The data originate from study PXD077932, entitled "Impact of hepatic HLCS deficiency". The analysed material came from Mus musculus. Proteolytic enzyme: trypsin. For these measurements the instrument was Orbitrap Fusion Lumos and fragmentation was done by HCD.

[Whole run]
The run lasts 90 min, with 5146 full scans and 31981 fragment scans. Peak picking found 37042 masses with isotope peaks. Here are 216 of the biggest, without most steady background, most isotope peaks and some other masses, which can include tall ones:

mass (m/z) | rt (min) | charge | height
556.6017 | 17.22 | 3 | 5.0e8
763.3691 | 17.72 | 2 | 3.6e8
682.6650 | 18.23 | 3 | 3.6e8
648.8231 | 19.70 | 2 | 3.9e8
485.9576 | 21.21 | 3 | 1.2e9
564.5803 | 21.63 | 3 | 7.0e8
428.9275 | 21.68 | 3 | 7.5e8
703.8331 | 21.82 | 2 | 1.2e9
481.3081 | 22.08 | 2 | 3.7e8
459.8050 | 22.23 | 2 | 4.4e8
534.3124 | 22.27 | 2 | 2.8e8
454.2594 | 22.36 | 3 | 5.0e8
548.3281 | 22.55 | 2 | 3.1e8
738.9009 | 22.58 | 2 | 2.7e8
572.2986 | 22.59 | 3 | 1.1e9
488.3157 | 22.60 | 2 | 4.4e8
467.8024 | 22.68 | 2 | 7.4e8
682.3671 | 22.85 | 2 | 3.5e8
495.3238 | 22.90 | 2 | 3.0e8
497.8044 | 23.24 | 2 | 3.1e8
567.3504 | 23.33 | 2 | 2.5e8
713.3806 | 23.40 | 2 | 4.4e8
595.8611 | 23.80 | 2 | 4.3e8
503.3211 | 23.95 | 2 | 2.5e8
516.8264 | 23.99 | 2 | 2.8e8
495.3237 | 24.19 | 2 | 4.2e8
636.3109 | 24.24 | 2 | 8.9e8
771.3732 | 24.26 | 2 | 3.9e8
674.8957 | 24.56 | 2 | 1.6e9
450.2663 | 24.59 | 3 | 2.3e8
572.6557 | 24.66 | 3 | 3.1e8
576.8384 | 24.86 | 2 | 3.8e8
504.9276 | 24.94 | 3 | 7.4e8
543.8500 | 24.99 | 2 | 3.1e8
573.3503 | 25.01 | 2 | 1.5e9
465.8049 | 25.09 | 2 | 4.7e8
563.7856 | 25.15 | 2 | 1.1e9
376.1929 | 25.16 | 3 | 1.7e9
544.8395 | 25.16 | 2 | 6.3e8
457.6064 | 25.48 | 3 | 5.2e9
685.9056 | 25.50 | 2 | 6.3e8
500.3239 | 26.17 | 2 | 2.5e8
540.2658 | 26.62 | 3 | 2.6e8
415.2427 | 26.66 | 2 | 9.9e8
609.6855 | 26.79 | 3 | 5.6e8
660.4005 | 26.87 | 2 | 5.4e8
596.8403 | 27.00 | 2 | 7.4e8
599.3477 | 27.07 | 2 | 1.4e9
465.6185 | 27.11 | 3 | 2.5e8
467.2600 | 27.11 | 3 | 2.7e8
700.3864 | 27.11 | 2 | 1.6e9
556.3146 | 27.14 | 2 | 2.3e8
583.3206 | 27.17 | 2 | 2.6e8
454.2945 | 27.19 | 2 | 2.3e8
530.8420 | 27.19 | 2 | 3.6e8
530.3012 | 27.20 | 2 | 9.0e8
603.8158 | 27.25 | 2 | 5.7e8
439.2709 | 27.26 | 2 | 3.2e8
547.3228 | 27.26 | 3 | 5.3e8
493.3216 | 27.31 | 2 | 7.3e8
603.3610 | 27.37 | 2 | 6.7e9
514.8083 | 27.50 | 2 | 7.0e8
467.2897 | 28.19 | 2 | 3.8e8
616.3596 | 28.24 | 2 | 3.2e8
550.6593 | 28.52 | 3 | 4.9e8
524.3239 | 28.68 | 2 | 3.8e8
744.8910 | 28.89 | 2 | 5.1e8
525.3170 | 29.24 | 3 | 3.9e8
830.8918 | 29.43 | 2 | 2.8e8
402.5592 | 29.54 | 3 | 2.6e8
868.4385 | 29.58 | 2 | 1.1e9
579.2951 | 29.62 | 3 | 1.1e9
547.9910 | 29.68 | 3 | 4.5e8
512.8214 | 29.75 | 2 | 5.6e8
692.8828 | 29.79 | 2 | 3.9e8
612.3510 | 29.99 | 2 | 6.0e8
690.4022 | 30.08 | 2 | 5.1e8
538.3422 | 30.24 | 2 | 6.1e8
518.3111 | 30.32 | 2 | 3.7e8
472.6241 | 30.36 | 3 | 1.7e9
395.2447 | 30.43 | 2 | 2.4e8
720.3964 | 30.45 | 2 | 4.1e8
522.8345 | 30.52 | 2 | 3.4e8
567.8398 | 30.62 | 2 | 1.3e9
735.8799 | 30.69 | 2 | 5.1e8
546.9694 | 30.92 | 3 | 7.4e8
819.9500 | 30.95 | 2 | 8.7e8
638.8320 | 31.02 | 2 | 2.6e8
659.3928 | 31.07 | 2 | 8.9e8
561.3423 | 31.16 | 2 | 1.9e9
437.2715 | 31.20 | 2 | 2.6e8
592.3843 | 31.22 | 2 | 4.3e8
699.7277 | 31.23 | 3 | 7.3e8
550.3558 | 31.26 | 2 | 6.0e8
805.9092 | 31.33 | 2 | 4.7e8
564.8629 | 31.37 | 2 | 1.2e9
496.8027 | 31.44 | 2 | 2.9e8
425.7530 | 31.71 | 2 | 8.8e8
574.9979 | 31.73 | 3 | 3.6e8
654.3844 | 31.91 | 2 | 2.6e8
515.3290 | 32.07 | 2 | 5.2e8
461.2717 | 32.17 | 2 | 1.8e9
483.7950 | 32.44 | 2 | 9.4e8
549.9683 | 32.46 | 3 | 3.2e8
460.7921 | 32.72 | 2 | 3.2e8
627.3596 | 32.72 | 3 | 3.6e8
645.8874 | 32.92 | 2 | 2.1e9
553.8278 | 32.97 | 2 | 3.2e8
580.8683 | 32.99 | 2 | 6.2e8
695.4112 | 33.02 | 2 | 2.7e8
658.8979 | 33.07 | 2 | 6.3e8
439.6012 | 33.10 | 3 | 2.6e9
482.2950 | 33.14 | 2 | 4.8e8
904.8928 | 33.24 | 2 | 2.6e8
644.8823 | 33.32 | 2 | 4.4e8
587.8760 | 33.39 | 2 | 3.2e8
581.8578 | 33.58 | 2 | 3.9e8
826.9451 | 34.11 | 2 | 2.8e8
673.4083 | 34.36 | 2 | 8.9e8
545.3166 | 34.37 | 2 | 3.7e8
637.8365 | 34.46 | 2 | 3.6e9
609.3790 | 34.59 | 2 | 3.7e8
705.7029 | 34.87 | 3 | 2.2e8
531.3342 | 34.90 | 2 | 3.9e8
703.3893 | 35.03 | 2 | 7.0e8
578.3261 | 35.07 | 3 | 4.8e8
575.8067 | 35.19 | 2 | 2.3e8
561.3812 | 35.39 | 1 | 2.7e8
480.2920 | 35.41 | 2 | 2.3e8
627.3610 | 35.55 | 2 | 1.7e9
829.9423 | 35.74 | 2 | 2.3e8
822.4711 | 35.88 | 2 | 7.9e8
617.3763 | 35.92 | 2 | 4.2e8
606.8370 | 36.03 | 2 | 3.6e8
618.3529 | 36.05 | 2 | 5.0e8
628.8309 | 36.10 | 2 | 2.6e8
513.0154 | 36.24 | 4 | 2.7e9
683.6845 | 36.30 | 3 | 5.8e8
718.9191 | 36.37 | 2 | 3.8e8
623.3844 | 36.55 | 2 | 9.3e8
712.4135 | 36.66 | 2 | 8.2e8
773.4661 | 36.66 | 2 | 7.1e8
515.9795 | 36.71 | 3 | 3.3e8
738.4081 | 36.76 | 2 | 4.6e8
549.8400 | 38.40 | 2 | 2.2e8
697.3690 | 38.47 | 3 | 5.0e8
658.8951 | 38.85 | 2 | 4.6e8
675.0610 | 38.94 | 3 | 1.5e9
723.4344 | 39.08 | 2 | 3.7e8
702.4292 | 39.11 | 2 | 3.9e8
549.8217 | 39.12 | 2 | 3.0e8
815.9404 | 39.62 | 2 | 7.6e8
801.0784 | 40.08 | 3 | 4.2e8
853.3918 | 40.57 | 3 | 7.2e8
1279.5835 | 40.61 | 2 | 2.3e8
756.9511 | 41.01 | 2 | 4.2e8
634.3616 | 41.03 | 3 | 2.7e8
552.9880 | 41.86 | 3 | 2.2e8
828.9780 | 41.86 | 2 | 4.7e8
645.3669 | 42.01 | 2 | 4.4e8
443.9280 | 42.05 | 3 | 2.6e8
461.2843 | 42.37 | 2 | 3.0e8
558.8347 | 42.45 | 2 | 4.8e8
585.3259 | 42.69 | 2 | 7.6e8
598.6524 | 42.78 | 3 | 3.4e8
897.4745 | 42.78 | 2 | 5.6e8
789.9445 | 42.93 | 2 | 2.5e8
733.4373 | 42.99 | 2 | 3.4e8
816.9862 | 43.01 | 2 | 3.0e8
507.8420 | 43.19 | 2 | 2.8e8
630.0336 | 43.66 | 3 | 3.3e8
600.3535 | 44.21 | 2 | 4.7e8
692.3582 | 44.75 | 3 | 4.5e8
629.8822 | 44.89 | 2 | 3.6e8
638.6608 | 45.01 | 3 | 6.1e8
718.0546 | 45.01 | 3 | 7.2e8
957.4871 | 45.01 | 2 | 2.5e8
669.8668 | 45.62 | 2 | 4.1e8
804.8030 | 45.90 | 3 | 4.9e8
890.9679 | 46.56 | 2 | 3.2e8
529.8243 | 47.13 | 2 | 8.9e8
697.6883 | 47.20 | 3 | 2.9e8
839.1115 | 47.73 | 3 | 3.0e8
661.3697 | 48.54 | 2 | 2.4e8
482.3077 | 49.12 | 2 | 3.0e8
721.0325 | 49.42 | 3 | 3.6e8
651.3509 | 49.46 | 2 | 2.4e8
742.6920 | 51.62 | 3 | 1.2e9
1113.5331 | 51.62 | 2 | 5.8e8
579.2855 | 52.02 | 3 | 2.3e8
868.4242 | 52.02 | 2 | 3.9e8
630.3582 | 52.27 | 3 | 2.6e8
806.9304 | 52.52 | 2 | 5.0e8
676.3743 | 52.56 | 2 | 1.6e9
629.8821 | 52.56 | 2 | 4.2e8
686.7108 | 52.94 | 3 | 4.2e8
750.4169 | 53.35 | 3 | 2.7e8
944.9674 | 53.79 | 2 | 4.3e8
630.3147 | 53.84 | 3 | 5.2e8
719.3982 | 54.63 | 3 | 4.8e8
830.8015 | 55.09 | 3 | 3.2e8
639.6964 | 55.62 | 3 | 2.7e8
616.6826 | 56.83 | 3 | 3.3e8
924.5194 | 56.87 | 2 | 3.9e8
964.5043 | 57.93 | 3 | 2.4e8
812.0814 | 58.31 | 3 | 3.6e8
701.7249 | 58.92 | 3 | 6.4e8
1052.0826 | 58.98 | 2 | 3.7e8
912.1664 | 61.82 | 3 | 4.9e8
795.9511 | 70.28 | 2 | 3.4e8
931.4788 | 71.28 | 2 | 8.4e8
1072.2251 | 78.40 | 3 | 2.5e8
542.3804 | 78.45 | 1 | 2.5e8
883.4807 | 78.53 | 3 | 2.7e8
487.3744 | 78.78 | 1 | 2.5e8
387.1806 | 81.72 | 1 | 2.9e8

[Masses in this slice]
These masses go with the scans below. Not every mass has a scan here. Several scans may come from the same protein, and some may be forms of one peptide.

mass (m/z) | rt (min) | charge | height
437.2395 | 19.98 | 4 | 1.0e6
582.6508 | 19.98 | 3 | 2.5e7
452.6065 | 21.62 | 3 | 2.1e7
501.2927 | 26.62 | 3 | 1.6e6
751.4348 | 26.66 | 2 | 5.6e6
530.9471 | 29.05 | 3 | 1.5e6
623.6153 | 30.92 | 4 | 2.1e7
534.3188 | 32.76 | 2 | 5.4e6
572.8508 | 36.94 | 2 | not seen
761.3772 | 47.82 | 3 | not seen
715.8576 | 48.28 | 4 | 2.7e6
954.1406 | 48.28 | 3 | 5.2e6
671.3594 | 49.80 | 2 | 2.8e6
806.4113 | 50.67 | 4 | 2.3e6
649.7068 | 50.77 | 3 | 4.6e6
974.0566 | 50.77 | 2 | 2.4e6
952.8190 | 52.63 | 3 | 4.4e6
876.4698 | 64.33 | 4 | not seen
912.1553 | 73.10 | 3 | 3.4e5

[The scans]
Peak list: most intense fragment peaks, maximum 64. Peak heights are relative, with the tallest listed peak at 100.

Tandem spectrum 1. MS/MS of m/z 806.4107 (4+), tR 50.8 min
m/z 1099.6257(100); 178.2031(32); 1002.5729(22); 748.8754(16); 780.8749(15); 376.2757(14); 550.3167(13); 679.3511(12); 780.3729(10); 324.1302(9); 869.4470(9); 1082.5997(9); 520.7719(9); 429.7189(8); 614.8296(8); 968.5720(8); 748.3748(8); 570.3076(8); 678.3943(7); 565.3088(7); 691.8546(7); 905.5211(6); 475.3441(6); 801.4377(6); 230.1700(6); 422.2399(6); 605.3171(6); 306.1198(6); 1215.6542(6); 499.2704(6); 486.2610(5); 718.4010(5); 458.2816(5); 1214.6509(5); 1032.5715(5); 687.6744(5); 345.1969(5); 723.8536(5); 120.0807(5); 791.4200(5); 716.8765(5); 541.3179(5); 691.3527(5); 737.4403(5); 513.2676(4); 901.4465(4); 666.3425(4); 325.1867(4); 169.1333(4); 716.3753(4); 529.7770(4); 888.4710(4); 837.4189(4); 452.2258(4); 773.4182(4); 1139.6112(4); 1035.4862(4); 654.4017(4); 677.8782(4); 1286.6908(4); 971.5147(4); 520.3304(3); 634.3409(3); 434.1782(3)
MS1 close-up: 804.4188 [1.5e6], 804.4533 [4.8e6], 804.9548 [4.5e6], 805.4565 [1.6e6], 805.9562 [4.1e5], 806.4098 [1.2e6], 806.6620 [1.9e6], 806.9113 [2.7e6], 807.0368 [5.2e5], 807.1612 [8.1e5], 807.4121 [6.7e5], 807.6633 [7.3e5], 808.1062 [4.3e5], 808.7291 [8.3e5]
Matched peaks:
y9	1099.6257
y8	1002.5729
b11^2 13C	780.8749
y9^2	550.3167
b11^2	780.3729
internal HAD	324.1302
y9-NH3	1082.5997
y5	678.3943
y4	565.3088
y7	905.5211
b5-CH4SO	801.4377
intact tag	230.1700
internal PPVQ	422.2399
b3	605.3171
y10 13C	1215.6542
b4	718.4010
b2	458.2816
y10	1214.6509
b1	345.1969
b3-CH4SO	541.3179
internal PVQ	325.1867
b6-CH4SO	888.4710
y3	452.2258
b4-CH4SO	654.4017
y11-H2O^2	634.3409
Candidates, best first:
1) (+229.16)-DLM(+15.99)LM(+15.99)SHLQDNIQHADPPVQILYNR (very strong)
From: Eukaryotic translation initiation factor 3 subunit C (Eif3c, Q8R1B4)

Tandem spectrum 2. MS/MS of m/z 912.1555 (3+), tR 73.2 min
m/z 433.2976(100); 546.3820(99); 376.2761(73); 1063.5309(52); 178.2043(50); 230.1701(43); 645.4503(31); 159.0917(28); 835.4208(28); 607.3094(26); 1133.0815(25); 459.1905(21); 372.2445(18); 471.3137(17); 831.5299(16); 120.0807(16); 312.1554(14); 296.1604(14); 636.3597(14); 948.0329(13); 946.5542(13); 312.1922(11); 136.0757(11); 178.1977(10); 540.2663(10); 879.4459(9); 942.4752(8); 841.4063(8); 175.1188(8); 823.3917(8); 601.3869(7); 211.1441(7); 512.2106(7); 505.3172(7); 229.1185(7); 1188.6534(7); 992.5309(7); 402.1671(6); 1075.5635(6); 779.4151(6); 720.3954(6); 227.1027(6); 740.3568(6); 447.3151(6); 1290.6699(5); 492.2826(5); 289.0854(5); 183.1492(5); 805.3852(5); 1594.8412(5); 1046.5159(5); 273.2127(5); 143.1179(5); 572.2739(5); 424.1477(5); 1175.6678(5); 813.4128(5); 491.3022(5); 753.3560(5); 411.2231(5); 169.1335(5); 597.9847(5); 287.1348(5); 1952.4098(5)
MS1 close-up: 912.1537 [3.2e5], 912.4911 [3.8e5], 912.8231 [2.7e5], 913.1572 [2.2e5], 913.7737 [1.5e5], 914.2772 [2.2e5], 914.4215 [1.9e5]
Matched peaks:
y2	433.2976
y3	546.3820
y1	376.2761
intact tag	230.1701
y4	645.4503
immonium W	159.0917
internal PPTPVD	607.3094
y5	831.5299
internal PVD	312.1554
internal TPP	296.1604
y6	946.5542
internal PLT	312.1922
internal PVDLD	540.2663
b9	841.4063
b9-H2O	823.3917
internal PL	211.1441
b6-H2O	512.2106
internal DL	229.1185
b8	740.3568
internal PPTPV	492.2826
internal PL-CO	183.1492
a9	813.4128
b3	287.1348
Candidates, best first:
1) TGQGDAPLTPPTPVDLDLDWVLGK(+229.16) (strong)
From: Phosphoribosylformylglycinamidine synthase (Pfas, Q5SUR0)

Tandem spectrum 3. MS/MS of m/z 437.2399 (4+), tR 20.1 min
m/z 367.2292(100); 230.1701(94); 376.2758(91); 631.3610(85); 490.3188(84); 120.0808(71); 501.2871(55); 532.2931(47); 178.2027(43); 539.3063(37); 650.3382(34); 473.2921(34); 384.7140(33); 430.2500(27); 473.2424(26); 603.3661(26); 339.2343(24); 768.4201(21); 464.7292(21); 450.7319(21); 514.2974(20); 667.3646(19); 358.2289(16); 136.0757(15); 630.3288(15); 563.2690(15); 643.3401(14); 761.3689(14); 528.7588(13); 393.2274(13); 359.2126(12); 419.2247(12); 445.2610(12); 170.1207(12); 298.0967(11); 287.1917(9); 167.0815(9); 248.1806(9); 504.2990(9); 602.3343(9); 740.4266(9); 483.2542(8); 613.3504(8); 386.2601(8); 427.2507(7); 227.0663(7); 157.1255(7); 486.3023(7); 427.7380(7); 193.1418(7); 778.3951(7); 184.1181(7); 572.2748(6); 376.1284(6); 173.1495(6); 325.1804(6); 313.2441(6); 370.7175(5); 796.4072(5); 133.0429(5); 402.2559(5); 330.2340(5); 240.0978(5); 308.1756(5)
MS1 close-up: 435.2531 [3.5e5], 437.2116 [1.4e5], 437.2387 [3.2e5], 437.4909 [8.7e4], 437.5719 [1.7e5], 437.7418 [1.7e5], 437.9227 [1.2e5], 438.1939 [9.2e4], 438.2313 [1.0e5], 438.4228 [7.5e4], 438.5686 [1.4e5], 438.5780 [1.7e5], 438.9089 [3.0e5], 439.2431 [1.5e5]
Matched peaks:
intact tag	230.1701
y1	376.2758
b5	631.3610
y2	490.3188
b4	532.2931
y2-NH3	473.2921
b6^2	384.7140
a5	603.3661
b6	768.4201
b7^2	464.7292
b2	358.2289
b9-H2O^2	563.2690
b8^2	528.7588
b3	445.2610
b1	287.1917
a4	504.2990
a6	740.4266
b5-H2O	613.3504
b3-H2O	427.2507
b9^2	572.2748
internal C(+57.02)QS	376.1284
immonium C(cam)	133.0429
a2	330.2340
Candidates, best first:
1) (+229.16)-GASSVHC(+57.02)QSLNK(+229.16) (very strong)
From: Complement component receptor 1-like protein (Cr1l, Q64735)

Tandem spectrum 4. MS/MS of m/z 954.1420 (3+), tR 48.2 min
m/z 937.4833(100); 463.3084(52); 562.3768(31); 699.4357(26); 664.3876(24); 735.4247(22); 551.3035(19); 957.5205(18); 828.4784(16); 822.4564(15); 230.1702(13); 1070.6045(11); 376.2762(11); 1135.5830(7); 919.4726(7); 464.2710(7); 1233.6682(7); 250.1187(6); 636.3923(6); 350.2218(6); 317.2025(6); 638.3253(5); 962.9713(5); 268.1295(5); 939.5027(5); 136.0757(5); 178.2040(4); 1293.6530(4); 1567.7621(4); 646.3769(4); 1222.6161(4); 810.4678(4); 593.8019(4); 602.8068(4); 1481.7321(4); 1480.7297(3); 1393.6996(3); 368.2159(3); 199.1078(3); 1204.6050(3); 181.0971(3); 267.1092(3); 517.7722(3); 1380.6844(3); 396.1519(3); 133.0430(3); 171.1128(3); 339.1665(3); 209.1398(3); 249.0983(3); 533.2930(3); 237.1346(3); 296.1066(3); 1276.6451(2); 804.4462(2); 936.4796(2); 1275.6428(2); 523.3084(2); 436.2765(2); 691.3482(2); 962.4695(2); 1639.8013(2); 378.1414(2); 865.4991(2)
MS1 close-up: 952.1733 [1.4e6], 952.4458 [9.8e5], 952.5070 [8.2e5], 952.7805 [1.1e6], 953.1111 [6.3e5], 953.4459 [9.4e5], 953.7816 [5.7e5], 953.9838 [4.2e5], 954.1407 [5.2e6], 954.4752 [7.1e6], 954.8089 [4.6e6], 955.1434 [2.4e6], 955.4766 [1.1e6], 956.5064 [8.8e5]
Matched peaks:
b7	937.4833
y2	463.3084
y3	562.3768
y4	699.4357
b4	664.3876
b5	735.4247
b3	551.3035
y6	957.5205
y5	828.4784
b6	822.4564
intact tag	230.1702
y7	1070.6045
y1	376.2762
b9	1135.5830
b7-H2O	919.4726
b2	464.2710
y8	1233.6682
a4	636.3923
y4^2	350.2218
b1	317.2025
y6-H2O	939.5027
immonium Y	136.0757
b11	1293.6530
y11	1567.7621
b4-H2O	646.3769
b10	1222.6161
y5-H2O	810.4678
y10 13C	1481.7321
y10	1480.7297
y9	1393.6996
internal PT	199.1078
b10-H2O	1204.6050
internal PT-H2O	181.0971
internal EH	267.1092
b12	1380.6844
internal EEH	396.1519
immonium C(cam)	133.0430
internal PT-CO	171.1128
internal HV-CO	209.1398
internal EH-H2O	249.0983
b3-H2O	533.2930
internal HV	237.1346
b11-H2O 13C	1276.6451
b6-H2O	804.4462
b11-H2O	1275.6428
a3	523.3084
a2	436.2765
y15^2	962.4695
internal EEH-H2O	378.1414
Candidates, best first:
1) (+229.16)-SFSIASDPTSASSC(+57.02)YLEEHVSK(+229.16) (very strong)
From: Cytochrome P450 1A2 (Cyp1a2, P00186) (or a close relative)

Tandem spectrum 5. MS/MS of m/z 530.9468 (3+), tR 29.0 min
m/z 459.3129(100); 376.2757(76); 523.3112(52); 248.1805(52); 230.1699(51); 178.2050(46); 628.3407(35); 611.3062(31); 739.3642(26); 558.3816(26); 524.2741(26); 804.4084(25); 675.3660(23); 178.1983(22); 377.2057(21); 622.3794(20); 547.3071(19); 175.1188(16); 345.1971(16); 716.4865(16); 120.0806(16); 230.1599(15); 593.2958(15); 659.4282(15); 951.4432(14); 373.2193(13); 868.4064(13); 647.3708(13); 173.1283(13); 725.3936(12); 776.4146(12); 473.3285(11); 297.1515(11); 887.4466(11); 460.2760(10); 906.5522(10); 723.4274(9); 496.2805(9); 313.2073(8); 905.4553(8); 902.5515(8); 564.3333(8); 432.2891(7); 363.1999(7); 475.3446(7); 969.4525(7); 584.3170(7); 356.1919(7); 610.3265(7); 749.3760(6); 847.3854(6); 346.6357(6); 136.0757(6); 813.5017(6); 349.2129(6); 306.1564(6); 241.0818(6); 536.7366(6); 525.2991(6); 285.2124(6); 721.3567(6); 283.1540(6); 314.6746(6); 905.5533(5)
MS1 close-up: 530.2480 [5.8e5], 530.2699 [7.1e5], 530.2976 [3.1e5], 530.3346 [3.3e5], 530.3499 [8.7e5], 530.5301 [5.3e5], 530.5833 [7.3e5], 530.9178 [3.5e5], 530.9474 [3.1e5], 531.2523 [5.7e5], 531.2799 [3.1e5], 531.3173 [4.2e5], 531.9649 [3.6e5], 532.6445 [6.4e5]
Matched peaks:
y2-CH4SO	459.3129
y1	376.2757
y2	523.3112
intact tag	230.1699
b3	611.3062
b4	739.3642
y3-CH4SO	558.3816
b2	524.2741
b5-CH4SO	804.4084
b4-CH4SO	675.3660
b1	377.2057
y3	622.3794
b3-CH4SO	547.3071
immonium F	120.0806
b3-H2O	593.2958
y4-CH4SO	659.4282
b6-H2O	951.4432
b5	868.4064
b2-CH4SO	460.2760
y4	723.4274
a2	496.2805
b6-CH4SO	905.4553
b6	969.4525
a1	349.2129
b4-H2O	721.3567
Candidates, best first:
1) (+229.16)-M(+15.99)FSQETVM(+15.99)K(+229.16) (very strong)
From: Adipocyte plasma membrane-associated protein (Apmap, Q9D7N9)

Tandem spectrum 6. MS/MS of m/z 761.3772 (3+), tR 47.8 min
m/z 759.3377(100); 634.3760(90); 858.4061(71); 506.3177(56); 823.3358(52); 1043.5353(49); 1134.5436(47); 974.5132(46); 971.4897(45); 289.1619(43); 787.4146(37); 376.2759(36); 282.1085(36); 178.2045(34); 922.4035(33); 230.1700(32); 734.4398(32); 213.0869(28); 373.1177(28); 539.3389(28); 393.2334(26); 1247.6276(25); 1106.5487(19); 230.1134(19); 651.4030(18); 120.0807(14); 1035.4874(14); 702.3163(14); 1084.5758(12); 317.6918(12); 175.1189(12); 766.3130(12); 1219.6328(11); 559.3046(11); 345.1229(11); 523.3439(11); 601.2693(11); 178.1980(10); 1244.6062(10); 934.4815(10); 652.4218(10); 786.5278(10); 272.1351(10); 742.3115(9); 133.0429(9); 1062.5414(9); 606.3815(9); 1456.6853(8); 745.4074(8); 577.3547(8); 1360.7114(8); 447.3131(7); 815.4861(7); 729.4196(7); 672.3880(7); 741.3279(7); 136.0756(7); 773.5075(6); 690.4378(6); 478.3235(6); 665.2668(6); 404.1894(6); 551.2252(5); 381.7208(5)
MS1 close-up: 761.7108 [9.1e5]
Matched peaks:
y7-CH4SO	759.3377
b3	634.3760
y8-CH4SO	858.4061
b2	506.3177
y7	823.3358
b7	1134.5436
b6	974.5132
y9-CH4SO	971.4897
y2	289.1619
y8	922.4035
intact tag	230.1700
internal PDC(+57.02)	373.1177
b1	393.2334
b8	1247.6276
a7	1106.5487
y9	1035.4874
y6-CH4SO	702.3163
y10-CH4SO	1084.5758
y1	175.1189
y6	766.3130
a8	1219.6328
y5-CH4SO	601.2693
y11-CH4SO	1244.6062
y2-NH3	272.1351
immonium C(cam)	133.0429
a3	606.3815
y13-CH4SO	1456.6853
b4-NH3	745.4074
b9	1360.7114
immonium Y	136.0756
a2	478.3235
y5	665.2668
y3	404.1894
y4	551.2252
Candidates, best first:
1) (+229.16)-YLQQPDC(+57.02)LLVGTNM(+15.99)DNR (very strong)
From: Glycerol-3-phosphate phosphatase (Pgp, Q8CHP8)

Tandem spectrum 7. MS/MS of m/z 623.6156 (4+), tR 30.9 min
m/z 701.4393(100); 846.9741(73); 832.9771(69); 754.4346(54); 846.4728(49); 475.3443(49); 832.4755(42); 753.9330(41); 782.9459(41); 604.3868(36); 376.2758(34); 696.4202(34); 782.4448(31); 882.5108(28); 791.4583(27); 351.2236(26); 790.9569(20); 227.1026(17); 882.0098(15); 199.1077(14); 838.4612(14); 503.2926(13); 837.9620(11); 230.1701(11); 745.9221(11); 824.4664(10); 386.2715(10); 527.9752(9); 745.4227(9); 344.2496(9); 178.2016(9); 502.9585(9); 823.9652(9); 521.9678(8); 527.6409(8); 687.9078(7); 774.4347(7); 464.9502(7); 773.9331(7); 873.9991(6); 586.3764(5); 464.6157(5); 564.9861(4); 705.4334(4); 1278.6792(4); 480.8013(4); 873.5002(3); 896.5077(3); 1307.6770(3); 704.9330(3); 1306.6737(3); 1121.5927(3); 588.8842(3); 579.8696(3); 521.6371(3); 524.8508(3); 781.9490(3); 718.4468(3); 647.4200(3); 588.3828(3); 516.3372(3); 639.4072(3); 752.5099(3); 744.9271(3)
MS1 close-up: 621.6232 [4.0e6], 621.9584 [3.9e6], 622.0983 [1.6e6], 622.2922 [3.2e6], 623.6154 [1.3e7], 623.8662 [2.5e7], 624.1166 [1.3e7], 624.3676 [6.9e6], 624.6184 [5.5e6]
Matched peaks:
y4	701.4393
b13^2 13C	846.9741
b11^2 13C	754.4346
b13^2	846.4728
y2	475.3443
b11^2	753.9330
b12^2 13C	782.9459
y3	604.3868
y1	376.2758
b10^2	696.4202
b12^2	782.4448
y4^2	351.2236
internal PE	227.1026
internal PE-CO	199.1077
b13-NH3^2 13C	838.4612
b11^3 13C	503.2926
b13-NH3^2	837.9620
intact tag	230.1701
b11-NH3^2 13C	745.9221
b1	386.2715
b11-NH3^2	745.4227
b11^3	502.9585
b12^3	521.9678
b10-NH3^2	687.9078
b12-NH3^2 13C	774.4347
b10^3 13C	464.9502
b12-NH3^2	773.9331
y3-H2O	586.3764
b10^3	464.6157
b6-NH3^2	480.8013
b8^2 13C	588.8842
b8-NH3^2	579.8696
b8^2	588.3828
b4	752.5099
b11-H2O^2	744.9271
Candidates, best first:
1) (+229.16)-RPLRPQVVTDDGQVPEVK(+229.16) (very strong)
From: Adipocyte plasma membrane-associated protein (Apmap, Q9D7N9)

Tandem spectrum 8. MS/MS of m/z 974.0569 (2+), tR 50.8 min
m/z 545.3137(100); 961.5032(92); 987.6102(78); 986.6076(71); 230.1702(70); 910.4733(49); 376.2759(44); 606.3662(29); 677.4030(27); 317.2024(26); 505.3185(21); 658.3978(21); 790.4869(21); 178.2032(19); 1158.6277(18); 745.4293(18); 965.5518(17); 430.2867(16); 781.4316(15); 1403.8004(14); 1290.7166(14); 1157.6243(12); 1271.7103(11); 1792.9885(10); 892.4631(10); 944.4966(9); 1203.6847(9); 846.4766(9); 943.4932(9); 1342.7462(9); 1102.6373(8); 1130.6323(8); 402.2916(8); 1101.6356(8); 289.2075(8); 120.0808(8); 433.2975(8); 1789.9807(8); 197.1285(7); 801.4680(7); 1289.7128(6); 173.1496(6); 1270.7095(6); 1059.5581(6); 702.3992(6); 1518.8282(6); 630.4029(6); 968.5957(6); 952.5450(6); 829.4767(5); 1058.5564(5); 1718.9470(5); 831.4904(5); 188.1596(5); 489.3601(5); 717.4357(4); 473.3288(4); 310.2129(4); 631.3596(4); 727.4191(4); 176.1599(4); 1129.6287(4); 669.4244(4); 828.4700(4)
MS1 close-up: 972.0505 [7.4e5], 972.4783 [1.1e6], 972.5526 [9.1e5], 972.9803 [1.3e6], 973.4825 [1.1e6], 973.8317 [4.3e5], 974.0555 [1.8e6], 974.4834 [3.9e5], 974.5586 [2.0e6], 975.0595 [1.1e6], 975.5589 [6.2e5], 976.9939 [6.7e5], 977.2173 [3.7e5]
Matched peaks:
b3	545.3137
b7	961.5032
y7 13C	987.6102
y7	986.6076
intact tag	230.1702
y1	376.2759
y3	606.3662
y4	677.4030
b1	317.2024
y2	505.3185
b4	658.3978
y5	790.4869
b5	745.4293
p-NH3^2	965.5518
b2	430.2867
b9	1157.6243
y10-H2O	1271.7103
b7-H2O 13C	944.4966
b6	846.4766
b7-H2O	943.4932
y8 13C	1102.6373
a2	402.2916
y8	1101.6356
a1	289.2075
internal PV	197.1285
y10	1289.7128
b10	1270.7095
b8 13C	1059.5581
a4	630.4029
y7-H2O	968.5957
b8	1058.5564
a5	717.4357
internal PVL	310.2129
b5-H2O	727.4191
a9	1129.6287
b6-H2O	828.4700
Candidates, best first:
1) (+229.16)-SLDLSTDPVLATEK(+229.16) (very strong)
From: Angiotensinogen (Agt, P11859)

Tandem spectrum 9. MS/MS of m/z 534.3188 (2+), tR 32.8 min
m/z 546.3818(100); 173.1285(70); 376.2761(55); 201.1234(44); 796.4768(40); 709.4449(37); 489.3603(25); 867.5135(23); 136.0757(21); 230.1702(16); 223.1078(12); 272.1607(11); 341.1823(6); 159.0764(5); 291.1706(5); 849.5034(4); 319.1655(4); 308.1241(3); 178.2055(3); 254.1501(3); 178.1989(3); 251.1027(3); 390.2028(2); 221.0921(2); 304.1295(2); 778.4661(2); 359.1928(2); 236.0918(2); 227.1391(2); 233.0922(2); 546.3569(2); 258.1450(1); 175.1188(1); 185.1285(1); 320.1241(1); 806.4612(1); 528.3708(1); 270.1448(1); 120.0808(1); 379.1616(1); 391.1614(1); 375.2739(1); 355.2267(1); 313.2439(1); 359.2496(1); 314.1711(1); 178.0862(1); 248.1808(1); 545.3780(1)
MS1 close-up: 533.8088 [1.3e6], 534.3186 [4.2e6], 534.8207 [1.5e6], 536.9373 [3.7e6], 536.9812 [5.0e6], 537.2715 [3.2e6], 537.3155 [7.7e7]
Matched peaks:
y3	546.3818
a2	173.1285
y1	376.2761
b2	201.1234
y5	796.4768
y4	709.4449
y2	489.3603
y6	867.5135
immonium Y	136.0757
intact tag	230.1702
internal SY-CO	223.1078
b3	272.1607
b4-H2O	341.1823
internal AS	159.0764
y6-H2O	849.5034
internal SYG	308.1241
b3-H2O	254.1501
internal SY	251.1027
internal YG	221.0921
y5-H2O	778.4661
b4	359.1928
internal SY-H2O	233.0922
internal LA	185.1285
y3-H2O	528.3708
internal ASYG	379.1616
y4^2	355.2267
y1-NH3	359.2496
Candidates, best first:
1) SLASYGLK(+229.16) (very strong)
From: Protein DDI1 homolog 2 (Ddi2, A2ADY9)

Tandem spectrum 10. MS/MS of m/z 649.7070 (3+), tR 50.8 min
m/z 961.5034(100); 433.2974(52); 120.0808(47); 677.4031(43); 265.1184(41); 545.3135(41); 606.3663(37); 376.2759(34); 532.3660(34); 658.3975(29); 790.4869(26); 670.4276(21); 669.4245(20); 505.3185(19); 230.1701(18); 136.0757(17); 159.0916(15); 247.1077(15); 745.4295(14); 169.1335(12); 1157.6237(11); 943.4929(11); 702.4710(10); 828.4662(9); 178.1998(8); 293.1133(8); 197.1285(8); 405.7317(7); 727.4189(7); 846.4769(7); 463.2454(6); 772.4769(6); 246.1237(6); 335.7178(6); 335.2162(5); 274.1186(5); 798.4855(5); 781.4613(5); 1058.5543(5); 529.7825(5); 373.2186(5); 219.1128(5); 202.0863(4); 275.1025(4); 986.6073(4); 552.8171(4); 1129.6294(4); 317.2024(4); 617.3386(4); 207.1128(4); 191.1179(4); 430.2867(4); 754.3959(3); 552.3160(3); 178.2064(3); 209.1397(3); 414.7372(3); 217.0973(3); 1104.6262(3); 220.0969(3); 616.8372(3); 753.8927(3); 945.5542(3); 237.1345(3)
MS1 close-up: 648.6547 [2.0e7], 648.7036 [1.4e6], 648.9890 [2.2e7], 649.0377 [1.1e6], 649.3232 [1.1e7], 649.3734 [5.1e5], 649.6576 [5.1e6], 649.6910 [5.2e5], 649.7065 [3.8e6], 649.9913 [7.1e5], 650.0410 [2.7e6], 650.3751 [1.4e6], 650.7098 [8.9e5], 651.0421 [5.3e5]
The same neutral mass as scan 8, at another charge and at about the same time. Recurring here: scan 8's b8, b9, y1, y2, y3, y4, y5 and y7.
Matched peaks:
b7	961.5034
y4	677.4031
b3	545.3135
y3	606.3663
y1	376.2759
b4	658.3975
y5	790.4869
y2	505.3185
intact tag	230.1701
b5	745.4295
internal PV-CO	169.1335
b9	1157.6237
b7-H2O	943.4929
b6-H2O	828.4662
internal PV	197.1285
b5-H2O	727.4189
b6	846.4769
y5-H2O	772.4769
b8	1058.5543
y7	986.6073
a9	1129.6294
b1	317.2024
b2	430.2867
Candidates, best first:
1) (+229.16)-SLDLSTDPVLATEK(+229.16) (very strong)
From: Angiotensinogen (Agt, P11859)

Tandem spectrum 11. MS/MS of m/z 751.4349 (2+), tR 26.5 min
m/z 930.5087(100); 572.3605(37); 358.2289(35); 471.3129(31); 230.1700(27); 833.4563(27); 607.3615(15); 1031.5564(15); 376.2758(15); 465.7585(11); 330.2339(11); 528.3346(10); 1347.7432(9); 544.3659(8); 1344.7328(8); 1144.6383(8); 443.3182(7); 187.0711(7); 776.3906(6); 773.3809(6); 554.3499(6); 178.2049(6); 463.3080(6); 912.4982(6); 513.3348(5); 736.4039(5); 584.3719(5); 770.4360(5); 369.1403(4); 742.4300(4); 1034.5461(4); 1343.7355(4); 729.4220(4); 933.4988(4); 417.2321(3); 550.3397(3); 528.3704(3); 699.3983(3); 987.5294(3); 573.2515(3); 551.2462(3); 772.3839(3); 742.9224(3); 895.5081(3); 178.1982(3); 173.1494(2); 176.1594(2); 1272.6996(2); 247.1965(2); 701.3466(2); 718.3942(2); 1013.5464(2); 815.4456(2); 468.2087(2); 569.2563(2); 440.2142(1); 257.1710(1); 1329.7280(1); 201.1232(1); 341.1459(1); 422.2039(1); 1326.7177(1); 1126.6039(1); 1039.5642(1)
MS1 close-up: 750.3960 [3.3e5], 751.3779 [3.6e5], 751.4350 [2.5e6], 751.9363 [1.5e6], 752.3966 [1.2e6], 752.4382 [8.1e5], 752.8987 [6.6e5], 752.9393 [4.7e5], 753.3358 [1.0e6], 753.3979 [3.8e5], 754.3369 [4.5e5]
Matched peaks:
y7	930.5087
b3	572.3605
b1	358.2289
b2	471.3129
intact tag	230.1700
y6	833.4563
y4	607.3615
y8	1031.5564
y1	376.2758
y7^2	465.7585
a1	330.2339
a3	544.3659
y9	1144.6383
a2	443.3182
internal EG	187.0711
b3-H2O	554.3499
y2	463.3080
y7-H2O	912.4982
y5	736.4039
p-H2O^2	742.4300
y6^2	417.2321
y3	550.3397
p-NH3^2	742.9224
b6	895.5081
y5-H2O	718.3942
y8-H2O	1013.5464
y6-H2O	815.4456
internal PPEGS	468.2087
b9	1126.6039
b8	1039.5642
Candidates, best first:
1) (+229.16)-QLTPPEGSSK(+229.16) (very strong)
From: Eukaryotic translation initiation factor 3 subunit C (Eif3c, Q8R1B4)

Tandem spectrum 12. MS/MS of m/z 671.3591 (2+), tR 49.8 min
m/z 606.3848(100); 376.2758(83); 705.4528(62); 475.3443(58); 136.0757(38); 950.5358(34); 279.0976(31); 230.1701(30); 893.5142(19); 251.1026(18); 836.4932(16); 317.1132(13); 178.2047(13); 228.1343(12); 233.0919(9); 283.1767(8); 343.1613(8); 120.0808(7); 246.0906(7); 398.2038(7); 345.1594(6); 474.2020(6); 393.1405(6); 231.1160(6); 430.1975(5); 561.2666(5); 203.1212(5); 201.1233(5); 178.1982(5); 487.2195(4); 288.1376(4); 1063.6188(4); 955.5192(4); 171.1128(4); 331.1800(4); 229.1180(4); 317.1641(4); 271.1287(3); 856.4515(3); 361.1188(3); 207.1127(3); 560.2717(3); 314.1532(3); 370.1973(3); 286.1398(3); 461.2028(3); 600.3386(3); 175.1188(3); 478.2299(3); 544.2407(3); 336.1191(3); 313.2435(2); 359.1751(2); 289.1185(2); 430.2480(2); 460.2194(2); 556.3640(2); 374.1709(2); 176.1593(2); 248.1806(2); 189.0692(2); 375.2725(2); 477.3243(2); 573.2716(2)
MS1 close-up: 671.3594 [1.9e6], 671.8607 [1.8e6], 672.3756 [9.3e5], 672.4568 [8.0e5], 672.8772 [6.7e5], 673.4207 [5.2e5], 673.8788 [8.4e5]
Matched peaks:
y3	606.3848
y1	376.2758
y4	705.4528
y2	475.3443
immonium Y	136.0757
y7	950.5358
b2	279.0976
intact tag	230.1701
y6	893.5142
a2	251.1026
y5	836.4932
internal LGG	228.1343
internal DLGG	343.1613
internal GGM	246.0906
internal GGMV	345.1594
internal MV	231.1160
internal MV-CO	203.1212
internal DL-CO	201.1233
internal GMV	288.1376
y8	1063.6188
internal LG	171.1128
internal DL	229.1180
internal DLG	286.1398
internal LGGM	359.1751
b3-H2O	374.1709
internal GM	189.0692
Candidates, best first:
1) YDLGGMVMVK(+229.16) (very strong)
From: Nicotinate-nucleotide pyrophosphorylase [carboxylating] (Qprt, Q91X91)

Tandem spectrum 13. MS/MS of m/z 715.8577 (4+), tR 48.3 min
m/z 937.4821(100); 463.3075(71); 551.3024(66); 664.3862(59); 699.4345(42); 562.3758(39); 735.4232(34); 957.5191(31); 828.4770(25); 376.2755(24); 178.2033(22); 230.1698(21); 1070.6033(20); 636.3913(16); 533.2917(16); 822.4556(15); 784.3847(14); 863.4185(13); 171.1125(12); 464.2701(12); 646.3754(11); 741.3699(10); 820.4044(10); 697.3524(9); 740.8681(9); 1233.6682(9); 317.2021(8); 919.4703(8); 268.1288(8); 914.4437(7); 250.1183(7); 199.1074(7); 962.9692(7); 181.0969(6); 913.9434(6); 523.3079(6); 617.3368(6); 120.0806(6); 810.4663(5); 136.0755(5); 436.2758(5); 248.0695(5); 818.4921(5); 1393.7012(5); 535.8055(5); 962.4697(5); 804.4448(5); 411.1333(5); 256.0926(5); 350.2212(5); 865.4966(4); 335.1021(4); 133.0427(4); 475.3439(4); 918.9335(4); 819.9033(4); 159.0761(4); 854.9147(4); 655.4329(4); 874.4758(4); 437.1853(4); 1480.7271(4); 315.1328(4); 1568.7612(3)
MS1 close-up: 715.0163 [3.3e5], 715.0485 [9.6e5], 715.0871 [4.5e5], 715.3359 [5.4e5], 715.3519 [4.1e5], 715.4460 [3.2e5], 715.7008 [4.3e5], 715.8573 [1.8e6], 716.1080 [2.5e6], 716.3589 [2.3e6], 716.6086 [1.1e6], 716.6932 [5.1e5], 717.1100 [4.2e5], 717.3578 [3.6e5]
The same neutral mass as scan 4, at another charge and at about the same time. Recurring here: that scan's y4^2, y5, y6, y7, y8, y9, y10 and y15^2.
Matched peaks:
b7	937.4821
y2	463.3075
b3	551.3024
b4	664.3862
y4	699.4345
y3	562.3758
b5	735.4232
y6	957.5191
y5	828.4770
y1	376.2755
intact tag	230.1698
y7	1070.6033
a4	636.3913
b3-H2O	533.2917
b6	822.4556
y11^2	784.3847
y13^2	863.4185
internal PT-CO	171.1125
b2	464.2701
b4-H2O	646.3754
y10^2 13C	741.3699
y9^2	697.3524
y10^2	740.8681
y8	1233.6682
b1	317.2021
b7-H2O	919.4703
y14^2 13C	914.4437
internal PT	199.1074
y15^2 13C	962.9692
internal PT-H2O	181.0969
y14^2	913.9434
a3	523.3079
y8^2	617.3368
immonium F	120.0806
y5-H2O	810.4663
immonium Y	136.0755
a2	436.2758
internal SC(+57.02)	248.0695
y9	1393.7012
y7^2	535.8055
y15^2	962.4697
b6-H2O	804.4448
internal SC(+57.02)Y	411.1333
y4^2	350.2212
internal SSC(+57.02)	335.1021
immonium C(cam)	133.0427
y12^2	819.9033
internal AS	159.0761
internal C(+57.02)YL	437.1853
y10	1480.7271
Candidates, best first:
1) (+229.16)-SFSIASDPTSASSC(+57.02)YLEEHVSK(+229.16) (very strong)
From: Cytochrome P450 1A2 (Cyp1a2, P00186) (or a close relative)

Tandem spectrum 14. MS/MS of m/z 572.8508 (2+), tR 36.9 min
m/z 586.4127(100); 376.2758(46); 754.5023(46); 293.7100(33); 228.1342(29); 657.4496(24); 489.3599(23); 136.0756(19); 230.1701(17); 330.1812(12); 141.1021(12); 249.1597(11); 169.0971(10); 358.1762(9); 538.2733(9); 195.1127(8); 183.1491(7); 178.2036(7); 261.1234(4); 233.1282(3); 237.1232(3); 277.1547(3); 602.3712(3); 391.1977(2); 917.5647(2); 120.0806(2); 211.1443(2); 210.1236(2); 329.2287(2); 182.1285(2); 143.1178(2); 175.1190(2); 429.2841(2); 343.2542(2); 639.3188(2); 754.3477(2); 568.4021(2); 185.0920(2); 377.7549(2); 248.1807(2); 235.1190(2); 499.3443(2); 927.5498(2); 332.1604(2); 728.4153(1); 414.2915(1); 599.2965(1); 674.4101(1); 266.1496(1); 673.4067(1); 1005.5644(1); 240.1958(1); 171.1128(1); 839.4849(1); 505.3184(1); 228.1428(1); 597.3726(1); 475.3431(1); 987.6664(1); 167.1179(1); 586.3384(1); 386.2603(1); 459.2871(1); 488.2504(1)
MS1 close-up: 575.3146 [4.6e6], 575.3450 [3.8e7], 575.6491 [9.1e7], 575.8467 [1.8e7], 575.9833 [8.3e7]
Matched peaks:
y1	376.2758
y5	754.5023
y4	657.4496
y2	489.3599
immonium Y	136.0756
intact tag	230.1701
a2	249.1597
b2	277.1547
b3	391.1977
y4^2	329.2287
b6-NH3	639.3188
y5^2	377.7549
internal PPA	266.1496
b4	488.2504
Candidates, best first:
1) YLNPPALK(+229.16) (weak)
2) YLPNPALK(+229.16) (very weak)
3) YLPNAPLK(+229.16) (very weak)
The peaks leave doubt about the order of one residue pair.

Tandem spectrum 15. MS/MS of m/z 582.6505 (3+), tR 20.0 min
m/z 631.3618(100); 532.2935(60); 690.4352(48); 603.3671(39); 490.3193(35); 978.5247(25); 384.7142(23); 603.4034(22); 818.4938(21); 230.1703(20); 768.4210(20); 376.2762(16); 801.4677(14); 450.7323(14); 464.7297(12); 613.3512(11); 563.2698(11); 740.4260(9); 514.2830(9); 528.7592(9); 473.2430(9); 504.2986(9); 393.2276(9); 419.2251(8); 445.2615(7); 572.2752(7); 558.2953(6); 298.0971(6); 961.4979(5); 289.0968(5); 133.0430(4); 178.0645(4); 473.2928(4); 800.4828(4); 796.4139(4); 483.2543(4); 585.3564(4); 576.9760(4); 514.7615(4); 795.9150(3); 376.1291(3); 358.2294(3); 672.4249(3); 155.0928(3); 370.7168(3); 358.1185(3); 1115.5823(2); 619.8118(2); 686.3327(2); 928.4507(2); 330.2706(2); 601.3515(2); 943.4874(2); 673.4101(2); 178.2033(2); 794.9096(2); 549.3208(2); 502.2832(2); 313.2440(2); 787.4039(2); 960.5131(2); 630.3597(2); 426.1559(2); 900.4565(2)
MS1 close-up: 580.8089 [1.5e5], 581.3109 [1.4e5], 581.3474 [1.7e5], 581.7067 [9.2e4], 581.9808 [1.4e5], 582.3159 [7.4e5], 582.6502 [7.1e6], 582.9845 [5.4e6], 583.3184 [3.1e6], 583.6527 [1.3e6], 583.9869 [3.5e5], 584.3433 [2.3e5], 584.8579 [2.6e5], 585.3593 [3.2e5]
The same neutral mass as scan 3, in a different charge state and at about the same time. Recurring here: scan 3's b5, b6, b6^2, b7^2, b8^2, b9^2, y1 and y2.
Matched peaks:
b5	631.3618
b4	532.2935
y4	690.4352
a5	603.3671
y2	490.3193
y6	978.5247
b6^2	384.7142
y3	603.4034
y5	818.4938
intact tag	230.1703
b6	768.4210
y1	376.2762
y5-NH3	801.4677
b7^2	464.7297
b5-H2O	613.3512
b9-H2O^2	563.2698
a6	740.4260
b4-H2O	514.2830
b8^2	528.7592
a4	504.2986
b3	445.2615
b9^2	572.2752
y7^2	558.2953
internal HC(+57.02)	298.0971
y6-NH3	961.4979
internal C(+57.02)Q	289.0968
immonium C(cam)	133.0430
y2-NH3	473.2928
y5-H2O	800.4828
p-NH3^3	576.9760
internal C(+57.02)QS	376.1291
b2	358.2294
y4-H2O	672.4249
internal C(+57.02)QS-H2O	358.1185
y7	1115.5823
b10-H2O^2	619.8118
b7	928.4507
y4-NH3	673.4101
y6-H2O	960.5131
internal HC(+57.02)Q	426.1559
a7	900.4565
Candidates, best first:
1) (+229.16)-GASSVHC(+57.02)QSLNK(+229.16) (very strong)
From: Complement component receptor 1-like protein (Cr1l, Q64735)

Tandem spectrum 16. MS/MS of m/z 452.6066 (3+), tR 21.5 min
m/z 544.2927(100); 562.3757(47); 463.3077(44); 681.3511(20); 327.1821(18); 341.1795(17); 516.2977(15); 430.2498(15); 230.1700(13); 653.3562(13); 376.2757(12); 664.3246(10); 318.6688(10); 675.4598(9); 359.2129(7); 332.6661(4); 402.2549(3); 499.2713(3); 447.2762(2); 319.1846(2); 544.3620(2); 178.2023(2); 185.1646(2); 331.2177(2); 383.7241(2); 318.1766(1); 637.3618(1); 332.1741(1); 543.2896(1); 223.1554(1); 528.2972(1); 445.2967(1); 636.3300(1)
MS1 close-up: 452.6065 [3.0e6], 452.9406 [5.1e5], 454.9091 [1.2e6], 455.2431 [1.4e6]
Matched peaks:
b3	544.2927
y3	562.3757
y2	463.3077
b4	681.3511
b4^2	341.1795
a3	516.2977
b2	430.2498
intact tag	230.1700
a4	653.3562
y1	376.2757
b4-NH3	664.3246
y4	675.4598
b1	359.2129
b4-NH3^2	332.6661
a2	402.2549
y3-H2O	544.3620
a1	331.2177
b4-H2O^2	332.1741
y2-H2O^2	223.1554
y2-H2O	445.2967
Candidates, best first:
1) (+229.16)-EANHLVSK(+229.16) (very strong)
From: Cytochrome P450 1A2 (Cyp1a2, P00186)

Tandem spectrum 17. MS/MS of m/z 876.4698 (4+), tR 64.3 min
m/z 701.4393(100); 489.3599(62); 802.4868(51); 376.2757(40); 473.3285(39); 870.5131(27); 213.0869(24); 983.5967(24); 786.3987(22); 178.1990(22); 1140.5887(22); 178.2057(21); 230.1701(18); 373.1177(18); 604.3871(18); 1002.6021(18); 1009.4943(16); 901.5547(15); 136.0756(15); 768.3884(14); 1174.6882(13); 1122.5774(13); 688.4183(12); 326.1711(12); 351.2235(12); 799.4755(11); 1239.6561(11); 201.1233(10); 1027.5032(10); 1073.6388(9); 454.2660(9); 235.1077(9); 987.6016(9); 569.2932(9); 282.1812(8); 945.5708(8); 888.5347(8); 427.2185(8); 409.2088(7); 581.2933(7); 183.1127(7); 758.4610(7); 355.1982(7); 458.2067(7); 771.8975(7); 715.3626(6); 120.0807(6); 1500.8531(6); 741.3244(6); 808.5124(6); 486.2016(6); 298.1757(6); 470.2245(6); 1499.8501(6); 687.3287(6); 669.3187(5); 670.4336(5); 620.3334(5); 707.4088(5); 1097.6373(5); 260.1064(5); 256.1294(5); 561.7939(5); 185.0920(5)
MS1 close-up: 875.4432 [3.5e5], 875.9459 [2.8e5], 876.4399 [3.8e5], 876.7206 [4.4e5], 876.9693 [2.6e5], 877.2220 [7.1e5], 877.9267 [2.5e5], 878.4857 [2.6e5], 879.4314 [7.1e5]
Matched peaks:
y4	701.4393
y2	489.3599
y5	802.4868
y1	376.2757
internal PD	213.0869
b8	786.3987
b12	1140.5887
intact tag	230.1701
internal C(+57.02)PD	373.1177
y3	604.3871
y7	1002.6021
b11-H2O	1009.4943
y6	901.5547
immonium Y	136.0756
b8-H2O	768.3884
y9	1174.6882
b12-H2O	1122.5774
internal PDI	326.1711
y4^2	351.2235
b13	1239.6561
internal TV	201.1233
b11	1027.5032
y8	1073.6388
internal PGSLV	454.2660
internal AY	235.1077
b6-H2O	569.2932
internal PDIT	427.2185
internal TV-H2O	183.1127
internal PGSL	355.1982
b7	715.3626
y12 13C	1500.8531
internal C(+57.02)PDI	486.2016
internal VTP	298.1757
b5-H2O	470.2245
y12	1499.8501
internal VC(+57.02)	260.1064
internal PD-CO	185.0920
Candidates, best first:
1) VGTETVQAPGSLVISAYAVC(+57.02)PDITATVTPDLK(+229.16) (strong)
From: Phosphoribosylformylglycinamidine synthase (Pfas, Q5SUR0)

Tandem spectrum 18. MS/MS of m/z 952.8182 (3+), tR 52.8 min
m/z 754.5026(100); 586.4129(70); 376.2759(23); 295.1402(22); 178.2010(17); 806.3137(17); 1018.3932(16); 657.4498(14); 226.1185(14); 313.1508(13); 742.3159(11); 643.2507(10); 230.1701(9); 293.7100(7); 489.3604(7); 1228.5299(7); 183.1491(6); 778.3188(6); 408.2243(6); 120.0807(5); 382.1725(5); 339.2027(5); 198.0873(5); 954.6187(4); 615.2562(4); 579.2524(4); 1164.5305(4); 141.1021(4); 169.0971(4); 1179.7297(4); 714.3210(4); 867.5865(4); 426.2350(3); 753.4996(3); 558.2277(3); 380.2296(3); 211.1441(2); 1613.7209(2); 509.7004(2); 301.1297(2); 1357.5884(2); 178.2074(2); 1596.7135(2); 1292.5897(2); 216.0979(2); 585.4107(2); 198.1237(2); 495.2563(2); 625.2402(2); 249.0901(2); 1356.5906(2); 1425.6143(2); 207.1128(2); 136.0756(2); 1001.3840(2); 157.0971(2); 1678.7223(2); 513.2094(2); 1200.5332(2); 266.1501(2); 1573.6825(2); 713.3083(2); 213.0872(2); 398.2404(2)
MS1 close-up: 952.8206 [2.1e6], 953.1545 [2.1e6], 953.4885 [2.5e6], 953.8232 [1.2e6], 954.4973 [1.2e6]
Matched peaks:
y5	754.5026
y3	586.4129
y1	376.2759
internal SPQ-H2O	295.1402
b6	806.3137
b8	1018.3932
y4	657.4498
internal PQ	226.1185
internal SPQ	313.1508
b6-CH4SO	742.3159
b5	643.2507
intact tag	230.1701
y3^2	293.7100
y2	489.3604
b10	1228.5299
internal PI-CO	183.1491
a6	778.3188
immonium F	120.0807
internal PIQ	339.2027
internal QS-H2O	198.0873
y7	954.6187
a5	615.2562
b5-CH4SO	579.2524
b10-CH4SO	1164.5305
internal PA-CO	141.1021
internal PA	169.0971
y9	1179.7297
y6	867.5865
internal PIQS	426.2350
b9^2	558.2277
internal PI	211.1441
b14-CH4SO	1613.7209
b8^2	509.7004
internal HY	301.1297
b11 13C	1357.5884
b11-CH4SO	1292.5897
internal QS	216.0979
internal PQ-CO	198.1237
b5-H2O	625.2402
b2	249.0901
b11	1356.5906
b12-H2O	1425.6143
immonium Y	136.0756
internal HYPD	513.2094
a10	1200.5332
internal PAP	266.1501
b12-H2O^2	713.3083
internal PD	213.0872
Candidates, best first:
1) M(+15.99)TEQHYPDPIQSFSPQSIPAPLK(+229.16) (very strong)
From: Phosphoribosylformylglycinamidine synthase (Pfas, Q5SUR0)

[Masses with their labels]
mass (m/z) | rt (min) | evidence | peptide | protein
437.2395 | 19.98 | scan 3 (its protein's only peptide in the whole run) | (+229.16)-GASSVHC(+57.02)QSLNK(+229.16) | Cr1l (rests on one peptide)
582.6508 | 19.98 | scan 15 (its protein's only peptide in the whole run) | (+229.16)-GASSVHC(+57.02)QSLNK(+229.16) | Cr1l (rests on one peptide)
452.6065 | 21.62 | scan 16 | (+229.16)-EANHLVSK(+229.16) | Cyp1a2
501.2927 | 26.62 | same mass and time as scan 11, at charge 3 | (+229.16)-QLTPPEGSSK(+229.16) | Eif3c
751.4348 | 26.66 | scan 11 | (+229.16)-QLTPPEGSSK(+229.16) | Eif3c
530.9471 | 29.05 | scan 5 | (+229.16)-M(+15.99)FSQETVM(+15.99)K(+229.16) | Apmap
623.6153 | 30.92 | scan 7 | (+229.16)-RPLRPQVVTDDGQVPEVK(+229.16) | Apmap
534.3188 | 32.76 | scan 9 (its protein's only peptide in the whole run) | SLASYGLK(+229.16) | Ddi2 (rests on one peptide)
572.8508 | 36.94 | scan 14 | YLNPPALK(+229.16) (uncertain) | -
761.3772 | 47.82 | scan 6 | (+229.16)-YLQQPDC(+57.02)LLVGTNM(+15.99)DNR | Pgp
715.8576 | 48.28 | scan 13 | (+229.16)-SFSIASDPTSASSC(+57.02)YLEEHVSK(+229.16) | Cyp1a2 (or a close relative)
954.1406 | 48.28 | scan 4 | (+229.16)-SFSIASDPTSASSC(+57.02)YLEEHVSK(+229.16) | Cyp1a2 (or a close relative)
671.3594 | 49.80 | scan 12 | YDLGGMVMVK(+229.16) | Qprt
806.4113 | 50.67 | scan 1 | (+229.16)-DLM(+15.99)LM(+15.99)SHLQDNIQHADPPVQILYNR | Eif3c
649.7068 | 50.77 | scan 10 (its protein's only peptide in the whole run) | (+229.16)-SLDLSTDPVLATEK(+229.16) | Agt (rests on one peptide)
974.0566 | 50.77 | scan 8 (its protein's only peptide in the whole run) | (+229.16)-SLDLSTDPVLATEK(+229.16) | Agt (rests on one peptide)
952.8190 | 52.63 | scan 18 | M(+15.99)TEQHYPDPIQSFSPQSIPAPLK(+229.16) | Pfas
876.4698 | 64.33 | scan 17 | VGTETVQAPGSLVISAYAVC(+57.02)PDITATVTPDLK(+229.16) | Pfas
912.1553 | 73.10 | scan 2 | TGQGDAPLTPPTPVDLDLDWVLGK(+229.16) | Pfas

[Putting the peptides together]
- Scans 1 and 11: 2 peptides of Eukaryotic translation initiation factor 3 subunit C (Eif3c, Q8R1B4). These scans cover residues 520-529 and 585-609 of its 911 residues.
- Scans 2, 17 and 18: 3 peptides of Phosphoribosylformylglycinamidine synthase (Pfas, Q5SUR0). These scans cover residues 149-171, 611-634 and 811-842 of its 1337 residues.
- Scans 4, 13 and 16: 2 peptides of Cytochrome P450 1A2 (Cyp1a2, P00186). These scans cover residues 145-174 of its 513 residues. 1 of the peptides could also come from a close relative.
- Scans 5 and 7: 2 peptides of Adipocyte plasma membrane-associated protein (Apmap, Q9D7N9). These scans cover residues 11-28 and 347-355 of its 415 residues.